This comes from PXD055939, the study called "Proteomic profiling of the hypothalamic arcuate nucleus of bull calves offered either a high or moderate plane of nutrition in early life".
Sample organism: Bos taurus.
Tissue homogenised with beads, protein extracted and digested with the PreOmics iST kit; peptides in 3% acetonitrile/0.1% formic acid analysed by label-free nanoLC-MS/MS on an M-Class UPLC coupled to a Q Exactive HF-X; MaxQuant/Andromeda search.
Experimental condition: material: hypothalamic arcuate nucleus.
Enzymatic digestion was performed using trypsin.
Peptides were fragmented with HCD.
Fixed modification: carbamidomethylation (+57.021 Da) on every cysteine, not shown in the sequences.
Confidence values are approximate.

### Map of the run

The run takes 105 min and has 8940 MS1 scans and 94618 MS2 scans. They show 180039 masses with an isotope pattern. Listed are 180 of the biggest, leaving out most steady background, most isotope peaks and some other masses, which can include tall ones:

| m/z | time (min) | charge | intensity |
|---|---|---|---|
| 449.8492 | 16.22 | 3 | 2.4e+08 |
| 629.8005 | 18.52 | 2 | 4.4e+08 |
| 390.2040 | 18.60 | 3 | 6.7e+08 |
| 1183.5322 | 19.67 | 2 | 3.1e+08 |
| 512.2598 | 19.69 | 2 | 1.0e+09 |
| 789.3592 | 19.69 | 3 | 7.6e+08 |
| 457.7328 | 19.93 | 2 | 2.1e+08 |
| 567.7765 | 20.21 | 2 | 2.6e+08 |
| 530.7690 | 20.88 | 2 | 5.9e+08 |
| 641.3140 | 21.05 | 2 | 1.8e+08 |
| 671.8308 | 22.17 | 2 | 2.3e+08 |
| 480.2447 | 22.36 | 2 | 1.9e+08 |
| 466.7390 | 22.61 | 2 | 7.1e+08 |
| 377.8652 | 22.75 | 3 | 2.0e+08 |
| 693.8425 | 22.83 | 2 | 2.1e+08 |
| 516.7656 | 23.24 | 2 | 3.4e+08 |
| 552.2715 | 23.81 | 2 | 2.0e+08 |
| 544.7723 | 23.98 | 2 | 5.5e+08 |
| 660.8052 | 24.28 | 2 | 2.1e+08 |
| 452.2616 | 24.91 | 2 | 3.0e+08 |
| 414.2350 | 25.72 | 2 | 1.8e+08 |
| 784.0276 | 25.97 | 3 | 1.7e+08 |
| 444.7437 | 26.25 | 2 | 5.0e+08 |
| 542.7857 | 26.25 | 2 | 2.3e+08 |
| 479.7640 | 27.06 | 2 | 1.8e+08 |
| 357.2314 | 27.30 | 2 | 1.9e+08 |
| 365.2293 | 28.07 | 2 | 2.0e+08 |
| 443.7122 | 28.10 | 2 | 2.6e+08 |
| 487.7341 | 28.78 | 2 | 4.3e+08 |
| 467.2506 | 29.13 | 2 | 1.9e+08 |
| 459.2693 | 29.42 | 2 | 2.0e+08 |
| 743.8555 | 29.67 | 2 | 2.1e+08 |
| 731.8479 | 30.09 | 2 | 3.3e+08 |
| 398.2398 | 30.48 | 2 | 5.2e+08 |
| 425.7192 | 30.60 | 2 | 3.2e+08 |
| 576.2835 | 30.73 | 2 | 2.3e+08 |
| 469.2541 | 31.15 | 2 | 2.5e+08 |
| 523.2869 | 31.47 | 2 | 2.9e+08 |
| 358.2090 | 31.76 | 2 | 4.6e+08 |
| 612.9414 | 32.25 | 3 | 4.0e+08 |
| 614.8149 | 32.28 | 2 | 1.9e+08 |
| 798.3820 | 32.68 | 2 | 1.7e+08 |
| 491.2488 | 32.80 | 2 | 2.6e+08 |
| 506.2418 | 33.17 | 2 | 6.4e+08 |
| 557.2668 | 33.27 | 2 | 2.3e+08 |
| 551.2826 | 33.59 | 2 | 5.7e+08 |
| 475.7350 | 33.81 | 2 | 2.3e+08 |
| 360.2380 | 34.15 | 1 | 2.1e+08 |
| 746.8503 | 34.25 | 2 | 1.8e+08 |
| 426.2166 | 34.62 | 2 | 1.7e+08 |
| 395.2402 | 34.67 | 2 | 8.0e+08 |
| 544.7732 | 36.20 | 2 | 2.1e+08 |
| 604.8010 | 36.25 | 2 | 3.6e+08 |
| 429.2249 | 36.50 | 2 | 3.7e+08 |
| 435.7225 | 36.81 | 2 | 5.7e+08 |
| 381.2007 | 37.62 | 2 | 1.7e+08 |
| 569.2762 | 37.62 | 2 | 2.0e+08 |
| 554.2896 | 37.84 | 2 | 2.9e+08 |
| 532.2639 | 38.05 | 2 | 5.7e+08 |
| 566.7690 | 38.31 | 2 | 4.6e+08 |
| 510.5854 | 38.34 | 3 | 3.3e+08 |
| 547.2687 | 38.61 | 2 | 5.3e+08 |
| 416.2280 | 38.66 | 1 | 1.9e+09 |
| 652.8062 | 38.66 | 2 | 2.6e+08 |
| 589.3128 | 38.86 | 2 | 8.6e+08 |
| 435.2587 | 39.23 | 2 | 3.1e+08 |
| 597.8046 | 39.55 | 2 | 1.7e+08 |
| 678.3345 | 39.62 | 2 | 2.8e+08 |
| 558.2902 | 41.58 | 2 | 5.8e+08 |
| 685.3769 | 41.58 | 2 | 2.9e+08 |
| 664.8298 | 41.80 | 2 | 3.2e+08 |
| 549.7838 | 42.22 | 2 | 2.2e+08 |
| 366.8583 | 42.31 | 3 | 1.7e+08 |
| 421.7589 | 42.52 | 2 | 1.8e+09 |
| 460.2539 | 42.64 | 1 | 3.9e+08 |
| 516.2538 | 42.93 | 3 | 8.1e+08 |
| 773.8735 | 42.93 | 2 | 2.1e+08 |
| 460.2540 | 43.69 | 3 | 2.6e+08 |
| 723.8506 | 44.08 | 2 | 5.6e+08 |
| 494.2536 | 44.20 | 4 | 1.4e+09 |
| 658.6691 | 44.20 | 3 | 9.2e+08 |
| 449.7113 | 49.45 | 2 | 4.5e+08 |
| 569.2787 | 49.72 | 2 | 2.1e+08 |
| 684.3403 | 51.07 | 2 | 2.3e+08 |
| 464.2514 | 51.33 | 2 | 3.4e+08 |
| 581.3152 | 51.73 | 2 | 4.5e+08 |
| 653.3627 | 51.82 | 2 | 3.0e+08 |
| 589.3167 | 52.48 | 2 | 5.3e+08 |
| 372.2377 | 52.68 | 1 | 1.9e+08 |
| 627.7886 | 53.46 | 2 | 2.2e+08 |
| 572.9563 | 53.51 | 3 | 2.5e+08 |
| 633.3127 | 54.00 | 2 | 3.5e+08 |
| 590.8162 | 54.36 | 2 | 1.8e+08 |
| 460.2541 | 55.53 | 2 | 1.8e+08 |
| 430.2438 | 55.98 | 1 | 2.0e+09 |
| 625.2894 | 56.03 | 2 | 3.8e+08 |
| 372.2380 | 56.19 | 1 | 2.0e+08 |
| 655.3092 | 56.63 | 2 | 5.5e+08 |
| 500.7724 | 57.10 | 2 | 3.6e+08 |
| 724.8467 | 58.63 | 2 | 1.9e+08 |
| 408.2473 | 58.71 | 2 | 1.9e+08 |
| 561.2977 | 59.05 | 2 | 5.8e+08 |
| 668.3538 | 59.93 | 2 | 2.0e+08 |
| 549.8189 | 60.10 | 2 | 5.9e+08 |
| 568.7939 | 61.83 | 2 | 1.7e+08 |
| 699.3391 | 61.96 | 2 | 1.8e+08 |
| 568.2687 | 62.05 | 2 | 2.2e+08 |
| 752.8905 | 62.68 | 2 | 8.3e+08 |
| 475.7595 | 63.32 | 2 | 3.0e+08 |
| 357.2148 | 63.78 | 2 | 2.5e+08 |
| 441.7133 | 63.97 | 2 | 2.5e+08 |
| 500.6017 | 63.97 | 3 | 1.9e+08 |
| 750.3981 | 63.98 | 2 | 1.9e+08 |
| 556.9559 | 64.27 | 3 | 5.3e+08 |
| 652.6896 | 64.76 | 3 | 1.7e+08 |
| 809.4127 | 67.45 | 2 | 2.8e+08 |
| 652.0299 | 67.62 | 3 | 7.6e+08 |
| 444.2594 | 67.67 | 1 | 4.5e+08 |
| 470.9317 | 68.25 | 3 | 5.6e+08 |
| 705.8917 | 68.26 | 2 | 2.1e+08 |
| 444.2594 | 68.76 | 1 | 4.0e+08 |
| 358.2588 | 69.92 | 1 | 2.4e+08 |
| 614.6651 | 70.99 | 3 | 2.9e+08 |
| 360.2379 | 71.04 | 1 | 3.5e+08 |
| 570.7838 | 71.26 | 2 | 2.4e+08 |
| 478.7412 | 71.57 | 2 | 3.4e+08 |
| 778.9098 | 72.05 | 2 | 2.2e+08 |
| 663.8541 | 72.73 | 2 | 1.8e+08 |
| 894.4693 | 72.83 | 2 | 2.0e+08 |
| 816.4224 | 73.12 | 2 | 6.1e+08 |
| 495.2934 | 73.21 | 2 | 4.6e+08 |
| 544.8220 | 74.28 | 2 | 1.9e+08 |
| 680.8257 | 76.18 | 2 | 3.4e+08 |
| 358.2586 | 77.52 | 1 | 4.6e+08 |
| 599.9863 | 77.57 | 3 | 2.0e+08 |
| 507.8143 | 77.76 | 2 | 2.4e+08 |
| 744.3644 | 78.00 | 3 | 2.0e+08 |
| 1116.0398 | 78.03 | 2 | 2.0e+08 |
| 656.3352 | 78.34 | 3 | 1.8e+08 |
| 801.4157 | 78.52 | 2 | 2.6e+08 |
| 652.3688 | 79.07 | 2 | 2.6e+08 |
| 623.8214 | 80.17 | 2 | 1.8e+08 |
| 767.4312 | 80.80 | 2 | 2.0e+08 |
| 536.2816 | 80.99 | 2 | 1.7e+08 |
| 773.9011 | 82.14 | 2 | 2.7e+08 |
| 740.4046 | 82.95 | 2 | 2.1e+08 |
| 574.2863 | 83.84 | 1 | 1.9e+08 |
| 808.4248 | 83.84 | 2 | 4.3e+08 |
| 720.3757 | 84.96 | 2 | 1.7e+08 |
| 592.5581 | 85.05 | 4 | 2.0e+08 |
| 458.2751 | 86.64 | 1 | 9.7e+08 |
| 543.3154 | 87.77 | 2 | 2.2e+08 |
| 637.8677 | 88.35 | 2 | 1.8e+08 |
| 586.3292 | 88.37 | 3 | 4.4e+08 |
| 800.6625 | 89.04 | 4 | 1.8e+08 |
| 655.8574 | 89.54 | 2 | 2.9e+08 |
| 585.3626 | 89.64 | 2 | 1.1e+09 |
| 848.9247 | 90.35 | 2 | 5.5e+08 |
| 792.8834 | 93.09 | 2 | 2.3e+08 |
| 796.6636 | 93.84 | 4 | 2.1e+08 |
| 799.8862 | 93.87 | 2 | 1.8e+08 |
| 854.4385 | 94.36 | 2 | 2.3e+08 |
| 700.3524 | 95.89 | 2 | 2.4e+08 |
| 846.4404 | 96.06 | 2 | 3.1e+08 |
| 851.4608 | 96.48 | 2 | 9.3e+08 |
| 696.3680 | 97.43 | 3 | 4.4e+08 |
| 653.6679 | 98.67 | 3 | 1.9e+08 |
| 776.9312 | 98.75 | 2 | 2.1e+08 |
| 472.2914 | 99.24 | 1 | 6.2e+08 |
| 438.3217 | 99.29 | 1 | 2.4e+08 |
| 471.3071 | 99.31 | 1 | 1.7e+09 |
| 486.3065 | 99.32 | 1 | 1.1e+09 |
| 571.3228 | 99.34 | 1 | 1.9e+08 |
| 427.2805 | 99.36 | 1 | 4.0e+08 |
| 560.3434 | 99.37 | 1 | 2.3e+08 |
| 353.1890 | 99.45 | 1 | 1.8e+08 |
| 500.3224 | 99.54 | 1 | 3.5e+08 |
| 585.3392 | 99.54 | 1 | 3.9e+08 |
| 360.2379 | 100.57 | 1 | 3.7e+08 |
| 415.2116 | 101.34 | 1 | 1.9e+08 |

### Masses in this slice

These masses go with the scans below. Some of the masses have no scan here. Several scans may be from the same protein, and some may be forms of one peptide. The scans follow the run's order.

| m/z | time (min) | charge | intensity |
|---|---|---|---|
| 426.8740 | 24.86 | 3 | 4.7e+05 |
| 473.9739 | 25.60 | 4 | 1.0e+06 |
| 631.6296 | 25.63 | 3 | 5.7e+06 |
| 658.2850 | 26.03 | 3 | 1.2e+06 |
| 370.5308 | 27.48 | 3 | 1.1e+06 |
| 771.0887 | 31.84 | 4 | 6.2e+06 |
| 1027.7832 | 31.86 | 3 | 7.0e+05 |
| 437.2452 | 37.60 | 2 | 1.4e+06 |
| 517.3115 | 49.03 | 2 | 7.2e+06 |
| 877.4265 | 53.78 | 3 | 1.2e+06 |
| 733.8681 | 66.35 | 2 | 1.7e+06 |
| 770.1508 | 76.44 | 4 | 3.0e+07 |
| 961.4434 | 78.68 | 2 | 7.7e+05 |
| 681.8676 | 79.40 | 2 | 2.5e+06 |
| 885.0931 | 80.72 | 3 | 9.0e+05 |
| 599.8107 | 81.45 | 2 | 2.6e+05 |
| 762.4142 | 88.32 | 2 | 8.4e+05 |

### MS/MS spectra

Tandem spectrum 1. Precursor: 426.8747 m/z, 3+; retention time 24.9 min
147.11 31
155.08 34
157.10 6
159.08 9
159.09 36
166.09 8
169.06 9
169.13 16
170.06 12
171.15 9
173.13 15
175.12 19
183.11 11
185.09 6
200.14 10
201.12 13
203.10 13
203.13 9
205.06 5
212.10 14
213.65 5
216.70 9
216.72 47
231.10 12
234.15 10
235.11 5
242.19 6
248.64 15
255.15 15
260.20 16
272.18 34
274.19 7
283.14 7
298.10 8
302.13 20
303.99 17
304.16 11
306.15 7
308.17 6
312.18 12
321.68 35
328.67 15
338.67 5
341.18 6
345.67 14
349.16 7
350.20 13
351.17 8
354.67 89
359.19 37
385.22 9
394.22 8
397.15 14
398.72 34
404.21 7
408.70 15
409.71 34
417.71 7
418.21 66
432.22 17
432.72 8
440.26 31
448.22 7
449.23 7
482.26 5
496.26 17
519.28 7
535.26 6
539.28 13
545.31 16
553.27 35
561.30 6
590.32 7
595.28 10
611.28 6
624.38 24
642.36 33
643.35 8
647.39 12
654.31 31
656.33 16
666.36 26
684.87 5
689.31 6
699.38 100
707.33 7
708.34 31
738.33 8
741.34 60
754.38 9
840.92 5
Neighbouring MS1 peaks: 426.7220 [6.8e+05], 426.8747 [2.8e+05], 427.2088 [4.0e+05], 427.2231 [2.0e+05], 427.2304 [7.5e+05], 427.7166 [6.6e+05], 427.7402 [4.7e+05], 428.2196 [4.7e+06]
Shortlist: {"EGEVGVPDHSPR": 0.99}
Source protein: Microtubule associated protein 1A (MAP1A, A0A3Q1M9Z4)
Fragment assignments: y1 = 175.12 | y2 = 272.18 | y4 = 496.26 | y4^2 = 248.64 | y5 = 611.28 | y5^2 = 306.15 | y6 = 708.34 | y6^2 = 354.67 | y7^2 = 404.21 | y8^2 = 432.72 | y9^2 = 482.26 | y2-NH3 = 255.15 | y6-H2O^2 = 345.67 | b2-H2O = 169.06 | b3-H2O = 298.10 | b6-H2O = 553.27 | a2 = 159.08

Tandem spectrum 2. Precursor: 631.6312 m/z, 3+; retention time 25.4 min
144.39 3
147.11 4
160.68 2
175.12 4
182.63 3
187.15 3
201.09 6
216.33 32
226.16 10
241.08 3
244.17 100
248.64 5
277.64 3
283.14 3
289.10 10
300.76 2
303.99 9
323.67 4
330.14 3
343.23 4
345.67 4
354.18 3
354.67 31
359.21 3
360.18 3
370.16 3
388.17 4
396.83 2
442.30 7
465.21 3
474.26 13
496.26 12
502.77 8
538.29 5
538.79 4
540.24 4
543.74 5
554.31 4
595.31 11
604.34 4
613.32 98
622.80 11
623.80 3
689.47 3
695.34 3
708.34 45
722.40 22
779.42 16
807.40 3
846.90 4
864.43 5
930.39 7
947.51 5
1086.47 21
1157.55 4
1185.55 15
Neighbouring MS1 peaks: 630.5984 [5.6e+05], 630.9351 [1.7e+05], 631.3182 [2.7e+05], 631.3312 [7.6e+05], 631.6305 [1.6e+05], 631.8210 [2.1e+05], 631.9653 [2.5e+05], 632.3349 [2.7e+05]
Against scan 1, this peptide measures about 614.27 Da heavier. Shared peaks include scan 1's y1, y4, y4^2, y6 and y6^2.
Shortlist: {"AEEEREGEVGVPDHSPR": 0.99}
Source protein: Microtubule associated protein 1A (MAP1A, A0A3Q1M9Z4)
Fragment assignments: y1 = 175.12 | y3 = 359.21 | y4 = 496.26 | y4^2 = 248.64 | y6 = 708.34 | y6^2 = 354.67 | y7 = 807.40 | y8 = 864.43 | y15^2 = 846.90 | b2 = 201.09 | b8 = 930.39 | b10 = 1086.47 | b10^2 = 543.74 | b11 = 1185.55 | y6-H2O^2 = 345.67 | a11 = 1157.55
Probable co-eluting peptide: GEAGPAGPAGPAGPR, 2+, precursor 631.32. Ions: b7 = 540.24 | y6 = 554.31 | y8 = 722.40 | y9 = 779.42 | y11 = 947.51

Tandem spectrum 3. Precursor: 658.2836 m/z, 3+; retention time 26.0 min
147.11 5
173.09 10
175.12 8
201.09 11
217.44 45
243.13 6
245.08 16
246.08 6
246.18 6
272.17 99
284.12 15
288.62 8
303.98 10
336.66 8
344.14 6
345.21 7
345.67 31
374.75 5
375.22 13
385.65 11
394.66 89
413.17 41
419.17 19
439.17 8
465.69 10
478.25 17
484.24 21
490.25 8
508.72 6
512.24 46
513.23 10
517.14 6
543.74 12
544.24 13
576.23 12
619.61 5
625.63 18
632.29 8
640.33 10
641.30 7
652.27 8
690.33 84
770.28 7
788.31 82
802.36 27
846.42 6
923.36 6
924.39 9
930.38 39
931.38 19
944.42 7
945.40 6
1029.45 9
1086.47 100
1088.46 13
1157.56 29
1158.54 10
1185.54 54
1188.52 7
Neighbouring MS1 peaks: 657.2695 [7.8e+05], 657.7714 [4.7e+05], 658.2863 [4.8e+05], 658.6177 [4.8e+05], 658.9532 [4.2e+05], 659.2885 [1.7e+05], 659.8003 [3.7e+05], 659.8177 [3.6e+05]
Relative to scan 2, this peptide measures about 79.96 Da heavier. Recurring here: scan 2's b2, b8, b10, b10^2, b11 and y1. Shifted by that mass, divided by the ion's charge: scan 2's y3 to 439.17, y4 to 576.23, y4^2 to 288.62, y6 to 788.31, y6^2 to 394.66.
Shortlist: {"AEEEREGEVGVPDHS(ph)PR": 0.98}
Source protein: Microtubule associated protein 1A (MAP1A, A0A3Q1M9Z4)
Fragment assignments: y1 = 175.12 | y2 = 272.17 | y3 = 439.17 | y4 = 576.23 | y4^2 = 288.62 | y6 = 788.31 | y6^2 = 394.66 | b2 = 201.09 | b8 = 930.38 | b8^2 = 465.69 | b9 = 1029.45 | b10 = 1086.47 | b10^2 = 543.74 | b11 = 1185.54 | y4-H3PO4 = 478.25 | y6-H3PO4 = 690.33 | y6-H3PO4^2 = 345.67 | y6-H2O^2 = 385.65 | y8-H3PO4 = 846.42 | y9-H2O^2 = 513.23 | b15-H3PO4^2 = 802.36 | a2 = 173.09 | p-H3PO4^3 = 625.63 | int PDHS(ph) = 517.14 | b10^2 isotope = 544.24

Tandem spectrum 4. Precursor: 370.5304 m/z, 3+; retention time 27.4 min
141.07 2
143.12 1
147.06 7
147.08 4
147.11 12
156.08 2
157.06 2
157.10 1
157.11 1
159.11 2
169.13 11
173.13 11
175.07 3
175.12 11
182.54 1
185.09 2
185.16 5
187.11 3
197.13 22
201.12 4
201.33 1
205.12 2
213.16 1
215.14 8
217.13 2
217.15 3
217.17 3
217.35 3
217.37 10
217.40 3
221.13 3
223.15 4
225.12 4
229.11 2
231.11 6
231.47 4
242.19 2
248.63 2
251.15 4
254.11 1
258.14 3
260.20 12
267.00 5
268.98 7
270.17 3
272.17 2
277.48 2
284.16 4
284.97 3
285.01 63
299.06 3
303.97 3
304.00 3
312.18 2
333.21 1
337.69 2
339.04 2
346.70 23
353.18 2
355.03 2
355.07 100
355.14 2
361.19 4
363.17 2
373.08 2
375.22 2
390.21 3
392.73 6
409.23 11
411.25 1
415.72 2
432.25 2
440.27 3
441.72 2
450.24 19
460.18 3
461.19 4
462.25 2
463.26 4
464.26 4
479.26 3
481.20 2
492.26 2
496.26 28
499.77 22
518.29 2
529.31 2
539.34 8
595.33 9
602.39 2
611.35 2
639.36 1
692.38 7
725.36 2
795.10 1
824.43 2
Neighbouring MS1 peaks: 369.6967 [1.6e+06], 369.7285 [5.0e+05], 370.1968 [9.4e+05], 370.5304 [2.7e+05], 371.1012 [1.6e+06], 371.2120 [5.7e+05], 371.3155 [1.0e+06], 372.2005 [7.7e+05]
Shortlist: {"ELSSPVSPHR isolated at M+1": 0.99}
Source protein: Microtubule associated protein 1A (MAP1A, A0A3Q1M9Z4)
Fragment assignments: y1 = 175.12 | y2 = 312.18 | y3 = 409.23 | y3^2 = 205.12 | y4 = 496.26 | y4^2 = 248.63 | y5 = 595.33 | y6 = 692.38 | y6^2 = 346.70 | y7^2 = 390.21 | y1-H2O = 157.11 | y6-H2O^2 = 337.69 | b2-H2O = 225.12 | a2 = 215.14

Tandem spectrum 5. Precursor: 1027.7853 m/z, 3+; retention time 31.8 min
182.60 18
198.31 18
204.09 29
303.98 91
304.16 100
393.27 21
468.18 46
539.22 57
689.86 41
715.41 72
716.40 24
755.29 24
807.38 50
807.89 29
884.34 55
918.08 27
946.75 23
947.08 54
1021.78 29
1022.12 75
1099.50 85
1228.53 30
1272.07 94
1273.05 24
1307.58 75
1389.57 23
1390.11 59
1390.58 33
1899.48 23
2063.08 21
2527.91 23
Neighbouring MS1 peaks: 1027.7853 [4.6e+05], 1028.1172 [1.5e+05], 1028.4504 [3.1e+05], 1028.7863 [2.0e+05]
Shortlist: {"AGDSHASEEPEQTEPEQREPTPYPDER": 0.90}
Source protein: Microtubule associated protein 1A (MAP1A, A0A3Q1M9Z4)
Fragment assignments: y2 = 304.16 | y13^2 = 807.38 | y18^2 = 1099.50 | y20^2 = 1228.53 | y21^2 = 1272.07 | y22^2 = 1307.58 | y24^3 = 946.75 | b5 = 468.18 | b6 = 539.22 | b8 = 755.29 | b9 = 884.34 | p-H2O^3 = 1021.78 | p-NH3^3 = 1022.12 | y24^3 isotope = 947.08

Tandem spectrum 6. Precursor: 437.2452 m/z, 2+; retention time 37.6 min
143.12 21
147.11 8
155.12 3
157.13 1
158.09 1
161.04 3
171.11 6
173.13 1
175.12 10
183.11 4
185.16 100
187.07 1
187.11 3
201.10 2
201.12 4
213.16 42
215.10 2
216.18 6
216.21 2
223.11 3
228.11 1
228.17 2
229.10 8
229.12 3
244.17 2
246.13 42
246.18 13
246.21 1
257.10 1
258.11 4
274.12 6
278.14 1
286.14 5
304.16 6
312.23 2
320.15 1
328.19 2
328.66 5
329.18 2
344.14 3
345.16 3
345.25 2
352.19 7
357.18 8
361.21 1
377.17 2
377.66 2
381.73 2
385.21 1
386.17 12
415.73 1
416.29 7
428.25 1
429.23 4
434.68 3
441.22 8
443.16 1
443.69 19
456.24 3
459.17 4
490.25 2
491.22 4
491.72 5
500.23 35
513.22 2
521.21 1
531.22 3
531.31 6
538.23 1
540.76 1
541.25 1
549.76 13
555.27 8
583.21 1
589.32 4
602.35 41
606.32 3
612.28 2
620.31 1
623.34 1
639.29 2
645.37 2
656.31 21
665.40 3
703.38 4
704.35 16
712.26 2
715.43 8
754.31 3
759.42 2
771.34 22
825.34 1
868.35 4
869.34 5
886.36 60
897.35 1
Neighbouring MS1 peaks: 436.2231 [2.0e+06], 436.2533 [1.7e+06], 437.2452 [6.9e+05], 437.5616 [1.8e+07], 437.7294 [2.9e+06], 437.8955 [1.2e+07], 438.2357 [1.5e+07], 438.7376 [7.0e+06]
Shortlist: none found
Part of the spectrum fits: VLVLDDTNHER, 3+, precursor 437.56. Ions: y1 = 175.12 | b2 = 213.16 | y2 = 304.16 | b3 = 312.23 | y3 = 441.22 | y4 = 555.27 | y5 = 656.31 | y6 = 771.34 | y7 = 886.36

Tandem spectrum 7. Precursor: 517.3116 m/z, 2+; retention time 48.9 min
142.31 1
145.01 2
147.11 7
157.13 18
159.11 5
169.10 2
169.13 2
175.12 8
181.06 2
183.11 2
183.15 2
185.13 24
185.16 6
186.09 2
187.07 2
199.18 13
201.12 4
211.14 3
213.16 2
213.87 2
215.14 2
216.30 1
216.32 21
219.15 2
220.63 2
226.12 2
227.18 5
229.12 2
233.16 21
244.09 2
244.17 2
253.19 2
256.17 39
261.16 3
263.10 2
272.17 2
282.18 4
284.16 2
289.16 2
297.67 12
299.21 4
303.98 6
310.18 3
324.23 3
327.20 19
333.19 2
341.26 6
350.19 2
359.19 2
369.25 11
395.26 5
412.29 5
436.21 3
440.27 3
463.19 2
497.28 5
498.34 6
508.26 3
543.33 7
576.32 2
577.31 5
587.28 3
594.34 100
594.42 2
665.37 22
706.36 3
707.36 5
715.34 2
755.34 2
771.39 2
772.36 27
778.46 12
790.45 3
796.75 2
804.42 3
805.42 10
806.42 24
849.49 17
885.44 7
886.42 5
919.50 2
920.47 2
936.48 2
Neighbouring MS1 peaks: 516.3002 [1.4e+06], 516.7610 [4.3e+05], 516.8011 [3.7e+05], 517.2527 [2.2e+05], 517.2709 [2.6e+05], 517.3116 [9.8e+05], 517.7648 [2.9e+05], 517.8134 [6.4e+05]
Shortlist: {"ALALAPGPPAR": 0.99}
Source protein: Microtubule associated protein 1A (MAP1A, A0A3Q1M9Z4)
Fragment assignments: y1 = 175.12 | y5 = 497.28 | y6 = 594.34 | y6^2 = 297.67 | y7 = 665.37 | y7^2 = 333.19 | y8 = 778.46 | y9 = 849.49 | b2 = 185.13 | b3 = 256.17 | b4 = 369.25 | y6-NH3 = 577.31 | y6-NH3^2 = 289.16 | a2 = 157.13 | a4 = 341.26 | int AP = 169.10 | int APG = 226.12 | int LAP = 282.18

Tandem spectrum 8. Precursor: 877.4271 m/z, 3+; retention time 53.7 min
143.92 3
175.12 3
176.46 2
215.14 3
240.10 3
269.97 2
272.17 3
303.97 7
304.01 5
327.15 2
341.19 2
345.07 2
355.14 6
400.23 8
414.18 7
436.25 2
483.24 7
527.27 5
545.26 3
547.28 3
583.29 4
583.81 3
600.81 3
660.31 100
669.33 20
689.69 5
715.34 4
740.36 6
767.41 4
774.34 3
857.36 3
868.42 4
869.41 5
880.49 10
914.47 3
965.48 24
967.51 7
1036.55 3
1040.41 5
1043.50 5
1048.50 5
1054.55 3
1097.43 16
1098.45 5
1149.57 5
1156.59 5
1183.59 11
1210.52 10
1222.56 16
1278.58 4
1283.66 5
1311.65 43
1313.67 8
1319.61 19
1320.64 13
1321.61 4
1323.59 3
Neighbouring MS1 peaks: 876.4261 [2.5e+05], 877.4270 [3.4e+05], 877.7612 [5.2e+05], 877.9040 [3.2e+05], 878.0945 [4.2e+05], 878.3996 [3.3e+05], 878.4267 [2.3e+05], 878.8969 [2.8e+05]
Shortlist: {"SPRPDTLLSSEQPPCPGAAPGDQPR": 0.99}
Source protein: Microtubule associated protein 1A (MAP1A, A0A3Q1M9Z4)
Fragment assignments: y1 = 175.12 | y2 = 272.17 | y3 = 400.23 | y6 = 669.33 | y7 = 740.36 | y9 = 868.42 | y10 = 965.48 | y10^2 = 483.24 | y12 = 1222.56 | y13 = 1319.61 | y13^2 = 660.31 | b3 = 341.19 | b7 = 767.41 | b8 = 880.49 | b9 = 967.51 | b10 = 1054.55 | b11 = 1183.59 | b12 = 1311.65 | y14-H2O^2 = 715.34 | b10-H2O = 1036.55 | b11-H2O^2 = 583.29 | a12 = 1283.66 | int TL = 215.14 | int PPC = 355.14
Probable co-eluting peptide: GCITIIGGGDTATCCAK, 2+, precursor 877.90. Ions: y10 = 1040.41 | y11 = 1097.43 | y12 = 1210.52 | y13 = 1323.59

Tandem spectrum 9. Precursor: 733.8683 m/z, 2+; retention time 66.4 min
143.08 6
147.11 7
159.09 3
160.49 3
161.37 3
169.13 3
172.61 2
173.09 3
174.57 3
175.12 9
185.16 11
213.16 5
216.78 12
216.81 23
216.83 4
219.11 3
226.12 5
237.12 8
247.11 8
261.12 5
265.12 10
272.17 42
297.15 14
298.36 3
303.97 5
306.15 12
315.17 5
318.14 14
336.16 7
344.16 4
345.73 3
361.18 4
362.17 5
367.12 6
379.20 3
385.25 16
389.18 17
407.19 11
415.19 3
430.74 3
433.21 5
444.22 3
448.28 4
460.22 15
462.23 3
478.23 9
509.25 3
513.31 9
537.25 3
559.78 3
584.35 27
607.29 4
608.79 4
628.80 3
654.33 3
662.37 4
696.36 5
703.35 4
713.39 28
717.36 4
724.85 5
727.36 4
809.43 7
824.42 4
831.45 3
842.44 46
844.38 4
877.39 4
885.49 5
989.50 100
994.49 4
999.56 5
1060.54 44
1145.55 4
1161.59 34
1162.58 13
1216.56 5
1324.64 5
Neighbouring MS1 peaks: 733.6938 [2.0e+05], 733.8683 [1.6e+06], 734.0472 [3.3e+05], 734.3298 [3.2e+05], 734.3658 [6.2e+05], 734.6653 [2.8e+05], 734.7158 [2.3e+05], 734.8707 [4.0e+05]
Shortlist: {"AAYTAFEEAQLPR": 0.99}
Source protein: Coiled-coil domain-containing protein 124 (CCDC124, Q2TBV6)
Fragment assignments: y1 = 175.12 | y2 = 272.17 | y3 = 385.25 | y4 = 513.31 | y5 = 584.35 | y6 = 713.39 | y7 = 842.44 | y8 = 989.50 | y9 = 1060.54 | y10 = 1161.59 | y11 = 1324.64 | b2 = 143.08 | b3 = 306.15 | b4 = 407.19 | b5 = 478.23 | y7-H2O = 824.42 | b4-H2O = 389.18 | b5-H2O = 460.22 | b6-H2O = 607.29 | a4 = 379.20 | int TA = 173.09 | int AF = 219.11 | int YT-CO = 237.12 | int YT-H2O = 247.11 | int YT = 265.12 | int AYT-H2O = 318.14 | int AYT = 336.16

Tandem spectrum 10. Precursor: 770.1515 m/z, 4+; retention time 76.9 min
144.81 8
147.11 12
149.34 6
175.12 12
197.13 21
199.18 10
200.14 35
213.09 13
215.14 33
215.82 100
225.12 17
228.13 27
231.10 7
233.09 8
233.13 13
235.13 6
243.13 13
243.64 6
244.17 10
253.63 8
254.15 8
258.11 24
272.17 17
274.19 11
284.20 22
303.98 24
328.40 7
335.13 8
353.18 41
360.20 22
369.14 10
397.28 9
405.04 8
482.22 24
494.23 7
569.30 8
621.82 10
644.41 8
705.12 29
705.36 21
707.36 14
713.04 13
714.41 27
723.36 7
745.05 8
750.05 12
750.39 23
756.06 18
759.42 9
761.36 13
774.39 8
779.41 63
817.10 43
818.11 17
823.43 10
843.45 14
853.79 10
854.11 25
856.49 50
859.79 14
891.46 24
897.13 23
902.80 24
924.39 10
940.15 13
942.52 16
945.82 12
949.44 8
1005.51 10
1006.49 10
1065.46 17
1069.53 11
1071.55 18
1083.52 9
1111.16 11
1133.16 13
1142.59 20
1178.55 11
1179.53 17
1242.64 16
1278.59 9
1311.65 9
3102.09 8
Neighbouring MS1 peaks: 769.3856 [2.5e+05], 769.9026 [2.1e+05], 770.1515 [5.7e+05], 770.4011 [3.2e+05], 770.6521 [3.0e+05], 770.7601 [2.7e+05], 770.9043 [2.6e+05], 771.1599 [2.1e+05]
Shortlist: no peptide assigned

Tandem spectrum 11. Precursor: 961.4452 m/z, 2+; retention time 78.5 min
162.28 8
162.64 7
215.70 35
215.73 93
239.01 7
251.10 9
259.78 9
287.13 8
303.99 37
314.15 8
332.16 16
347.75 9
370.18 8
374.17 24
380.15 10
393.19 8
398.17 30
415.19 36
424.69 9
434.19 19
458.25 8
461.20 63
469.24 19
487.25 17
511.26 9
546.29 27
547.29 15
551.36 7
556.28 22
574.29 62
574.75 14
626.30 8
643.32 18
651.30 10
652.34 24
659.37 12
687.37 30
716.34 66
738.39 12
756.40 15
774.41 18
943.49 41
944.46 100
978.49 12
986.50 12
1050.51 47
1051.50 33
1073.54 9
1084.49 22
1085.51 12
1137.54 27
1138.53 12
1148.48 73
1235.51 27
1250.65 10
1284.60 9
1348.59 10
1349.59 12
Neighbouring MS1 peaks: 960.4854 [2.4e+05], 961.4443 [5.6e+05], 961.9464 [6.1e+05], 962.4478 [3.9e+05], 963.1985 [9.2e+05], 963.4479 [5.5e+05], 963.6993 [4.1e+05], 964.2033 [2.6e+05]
Shortlist: {"SPFEIISPPAS(ph)PPEM(ox)AR": 0.80}
Source protein: Microtubule associated protein 1A (MAP1A, A0A3Q1M9Z4), if the peptide is right
Fragment assignments: y6 = 716.34 | y10 = 1148.48 | y10^2 = 574.75 | y11 = 1235.51 | b3 = 332.16 | b4 = 461.20 | b5 = 574.29 | b6 = 687.37 | b7 = 774.41 | y6-CH4SO = 652.34 | y10-H3PO4 = 1050.51 | y11-H3PO4 = 1137.54 | y12-CH4SO = 1284.60 | b3-H2O = 314.15 | b5-H2O = 556.28 | b7-H2O = 756.40 | a5 = 546.29 | a6 = 659.37 | int PFE = 374.17

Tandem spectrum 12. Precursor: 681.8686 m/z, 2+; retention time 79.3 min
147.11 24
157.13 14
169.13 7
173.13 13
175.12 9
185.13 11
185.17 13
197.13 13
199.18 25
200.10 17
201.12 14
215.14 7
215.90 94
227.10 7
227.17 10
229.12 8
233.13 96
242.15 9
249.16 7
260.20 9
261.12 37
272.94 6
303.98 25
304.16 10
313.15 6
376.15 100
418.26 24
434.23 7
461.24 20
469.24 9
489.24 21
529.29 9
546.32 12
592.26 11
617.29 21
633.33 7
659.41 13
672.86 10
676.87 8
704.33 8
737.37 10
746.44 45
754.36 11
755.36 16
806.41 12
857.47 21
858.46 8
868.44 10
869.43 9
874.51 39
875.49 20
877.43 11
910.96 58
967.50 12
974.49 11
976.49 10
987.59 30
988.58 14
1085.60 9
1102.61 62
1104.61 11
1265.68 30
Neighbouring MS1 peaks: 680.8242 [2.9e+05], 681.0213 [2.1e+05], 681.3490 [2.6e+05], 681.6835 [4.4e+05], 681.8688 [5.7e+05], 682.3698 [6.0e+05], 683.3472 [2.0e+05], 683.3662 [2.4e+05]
Shortlist: {"PYDLQSLQSALK": 0.99}
Source protein: Epithelial cell adhesion molecule (EPCAM, Q3T0L5)
Fragment assignments: y1 = 147.11 | y2 = 260.20 | y4 = 418.26 | y5 = 546.32 | y6 = 659.41 | y7 = 746.44 | y8 = 874.51 | y9 = 987.59 | y10 = 1102.61 | y11 = 1265.68 | b2 = 261.12 | b3 = 376.15 | b4 = 489.24 | b5 = 617.29 | b6 = 704.33 | y5-NH3 = 529.29 | y8-NH3 = 857.47 | y10-NH3 = 1085.60 | a2 = 233.13 | a4 = 461.24 | p-H2O^2 = 672.86 | int AL-CO = 157.13 | int AL = 185.13 | int DL = 229.12 | int LQ = 242.15

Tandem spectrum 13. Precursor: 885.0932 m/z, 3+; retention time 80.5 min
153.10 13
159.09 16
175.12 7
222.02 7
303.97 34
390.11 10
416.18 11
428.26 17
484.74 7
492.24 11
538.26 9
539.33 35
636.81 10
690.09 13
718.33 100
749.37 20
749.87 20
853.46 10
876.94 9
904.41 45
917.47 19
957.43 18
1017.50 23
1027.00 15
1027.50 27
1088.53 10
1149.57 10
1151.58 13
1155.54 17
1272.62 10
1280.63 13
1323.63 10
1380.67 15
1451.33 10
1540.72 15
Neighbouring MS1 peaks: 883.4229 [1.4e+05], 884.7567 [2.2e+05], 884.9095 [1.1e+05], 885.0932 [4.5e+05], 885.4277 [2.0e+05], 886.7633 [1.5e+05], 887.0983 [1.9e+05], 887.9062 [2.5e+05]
Shortlist: {"EAQSPSPPYPTPAGPSALWPESETR isolated at M+1": 0.99}
Source protein: Microtubule associated protein 1A (MAP1A, A0A3Q1M9Z4)
Fragment assignments: y1 = 175.12 | y4 = 492.24 | y6 = 718.33 | y7 = 904.41 | y8 = 1017.50 | y9 = 1088.53 | y11 = 1272.62 | y11^2 = 636.81 | y14^2 = 749.37 | y19^2 = 1027.00 | b4 = 416.18 | b9 = 957.43 | b11 = 1155.54 | b13 = 1323.63 | Imm-W = 159.09 | y14^2 isotope = 749.87 | y19^2 isotope = 1027.50

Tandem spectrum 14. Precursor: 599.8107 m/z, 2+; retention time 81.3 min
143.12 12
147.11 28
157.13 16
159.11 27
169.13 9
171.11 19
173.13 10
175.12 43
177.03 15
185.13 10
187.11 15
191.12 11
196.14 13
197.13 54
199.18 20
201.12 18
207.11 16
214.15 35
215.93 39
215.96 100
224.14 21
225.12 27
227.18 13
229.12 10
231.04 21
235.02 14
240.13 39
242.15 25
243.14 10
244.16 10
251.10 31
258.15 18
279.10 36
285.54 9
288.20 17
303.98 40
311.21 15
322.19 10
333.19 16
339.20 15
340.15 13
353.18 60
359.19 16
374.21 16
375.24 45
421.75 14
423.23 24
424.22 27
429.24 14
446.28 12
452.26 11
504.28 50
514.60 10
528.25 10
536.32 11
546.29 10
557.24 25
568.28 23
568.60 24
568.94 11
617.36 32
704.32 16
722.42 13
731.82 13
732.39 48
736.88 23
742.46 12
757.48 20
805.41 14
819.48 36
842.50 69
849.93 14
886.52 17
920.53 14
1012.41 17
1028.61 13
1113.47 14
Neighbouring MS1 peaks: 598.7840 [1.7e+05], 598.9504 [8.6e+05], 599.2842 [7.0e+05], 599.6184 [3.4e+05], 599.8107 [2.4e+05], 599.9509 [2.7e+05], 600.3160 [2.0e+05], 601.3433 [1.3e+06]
Shortlist: {"YDTPYIIWK": 0.90}
Source protein: GRAM domain-containing protein 4 (GRAMD4, A0A3Q1MA68)
Fragment assignments: y1 = 147.11 | y2 = 333.19 | y3 = 446.28 | y5 = 722.42 | y6 = 819.48 | y7 = 920.53 | b2 = 279.10 | a2 = 251.10

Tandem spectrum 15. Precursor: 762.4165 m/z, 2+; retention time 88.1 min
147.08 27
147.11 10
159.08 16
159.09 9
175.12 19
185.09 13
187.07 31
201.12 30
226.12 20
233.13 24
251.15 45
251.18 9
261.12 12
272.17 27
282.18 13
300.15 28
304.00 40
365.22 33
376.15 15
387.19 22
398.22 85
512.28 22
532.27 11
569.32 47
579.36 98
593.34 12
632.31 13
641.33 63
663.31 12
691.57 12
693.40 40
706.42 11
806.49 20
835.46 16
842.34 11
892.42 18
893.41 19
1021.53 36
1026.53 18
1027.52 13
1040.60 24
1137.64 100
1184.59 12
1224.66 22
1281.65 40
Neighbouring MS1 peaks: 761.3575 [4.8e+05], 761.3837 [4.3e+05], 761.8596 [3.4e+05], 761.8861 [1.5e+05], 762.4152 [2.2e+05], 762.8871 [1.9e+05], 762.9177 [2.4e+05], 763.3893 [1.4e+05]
Shortlist: {"GELSPSFLNPPLPR": 0.99}
Source protein: Microtubule associated protein 1A (MAP1A, A0A3Q1M9Z4)
Fragment assignments: y1 = 175.12 | y2 = 272.17 | y5 = 579.36 | y6 = 693.40 | y7 = 806.49 | y9 = 1040.60 | y10 = 1137.64 | y10^2 = 569.32 | y11 = 1224.66 | b2 = 187.07 | b3 = 300.15 | b4 = 387.19 | y9-NH3^2 = 512.28 | a2 = 159.08 | int SP = 185.09 | int LS = 201.12

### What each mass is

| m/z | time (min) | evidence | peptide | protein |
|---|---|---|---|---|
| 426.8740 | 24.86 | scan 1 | EGEVGVPDHSPR | MAP1A |
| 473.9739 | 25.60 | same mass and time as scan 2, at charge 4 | AEEEREGEVGVPDHSPR | MAP1A |
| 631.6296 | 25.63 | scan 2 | AEEEREGEVGVPDHSPR | MAP1A |
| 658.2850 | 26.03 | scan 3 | AEEEREGEVGVPDHS(ph)PR | MAP1A |
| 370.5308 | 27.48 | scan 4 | ELSSPVSPHR isolated at M+1 | MAP1A |
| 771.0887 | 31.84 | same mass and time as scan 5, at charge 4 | AGDSHASEEPEQTEPEQREPTPYPDER | MAP1A |
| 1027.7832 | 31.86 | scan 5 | AGDSHASEEPEQTEPEQREPTPYPDER | MAP1A |
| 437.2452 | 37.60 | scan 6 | unknown | - |
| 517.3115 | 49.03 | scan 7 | ALALAPGPPAR | MAP1A |
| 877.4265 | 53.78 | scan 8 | SPRPDTLLSSEQPPCPGAAPGDQPR | MAP1A |
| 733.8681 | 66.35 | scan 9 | AAYTAFEEAQLPR | CCDC124 |
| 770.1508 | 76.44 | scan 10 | unknown | - |
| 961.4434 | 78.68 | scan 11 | SPFEIISPPAS(ph)PPEM(ox)AR (uncertain) | MAP1A, if the peptide is right |
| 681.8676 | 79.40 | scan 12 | PYDLQSLQSALK | EPCAM |
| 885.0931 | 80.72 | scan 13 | EAQSPSPPYPTPAGPSALWPESETR isolated at M+1 | MAP1A |
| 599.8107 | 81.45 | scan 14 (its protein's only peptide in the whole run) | YDTPYIIWK | GRAMD4 (rests on one peptide) |
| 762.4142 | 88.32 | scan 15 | GELSPSFLNPPLPR | MAP1A |

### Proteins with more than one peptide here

- Scans 1, 2, 3, 4, 5, 7, 8, 13 and 15: 8 peptides of Microtubule associated protein 1A (MAP1A, A0A3Q1M9Z4). These scans cover residues 2235-2251, 2258-2284, 2337-2346, 2445-2469, 2525-2535, 2719-2743 and 2765-2778 of its 3122 residues. Scan 11 may belong here too.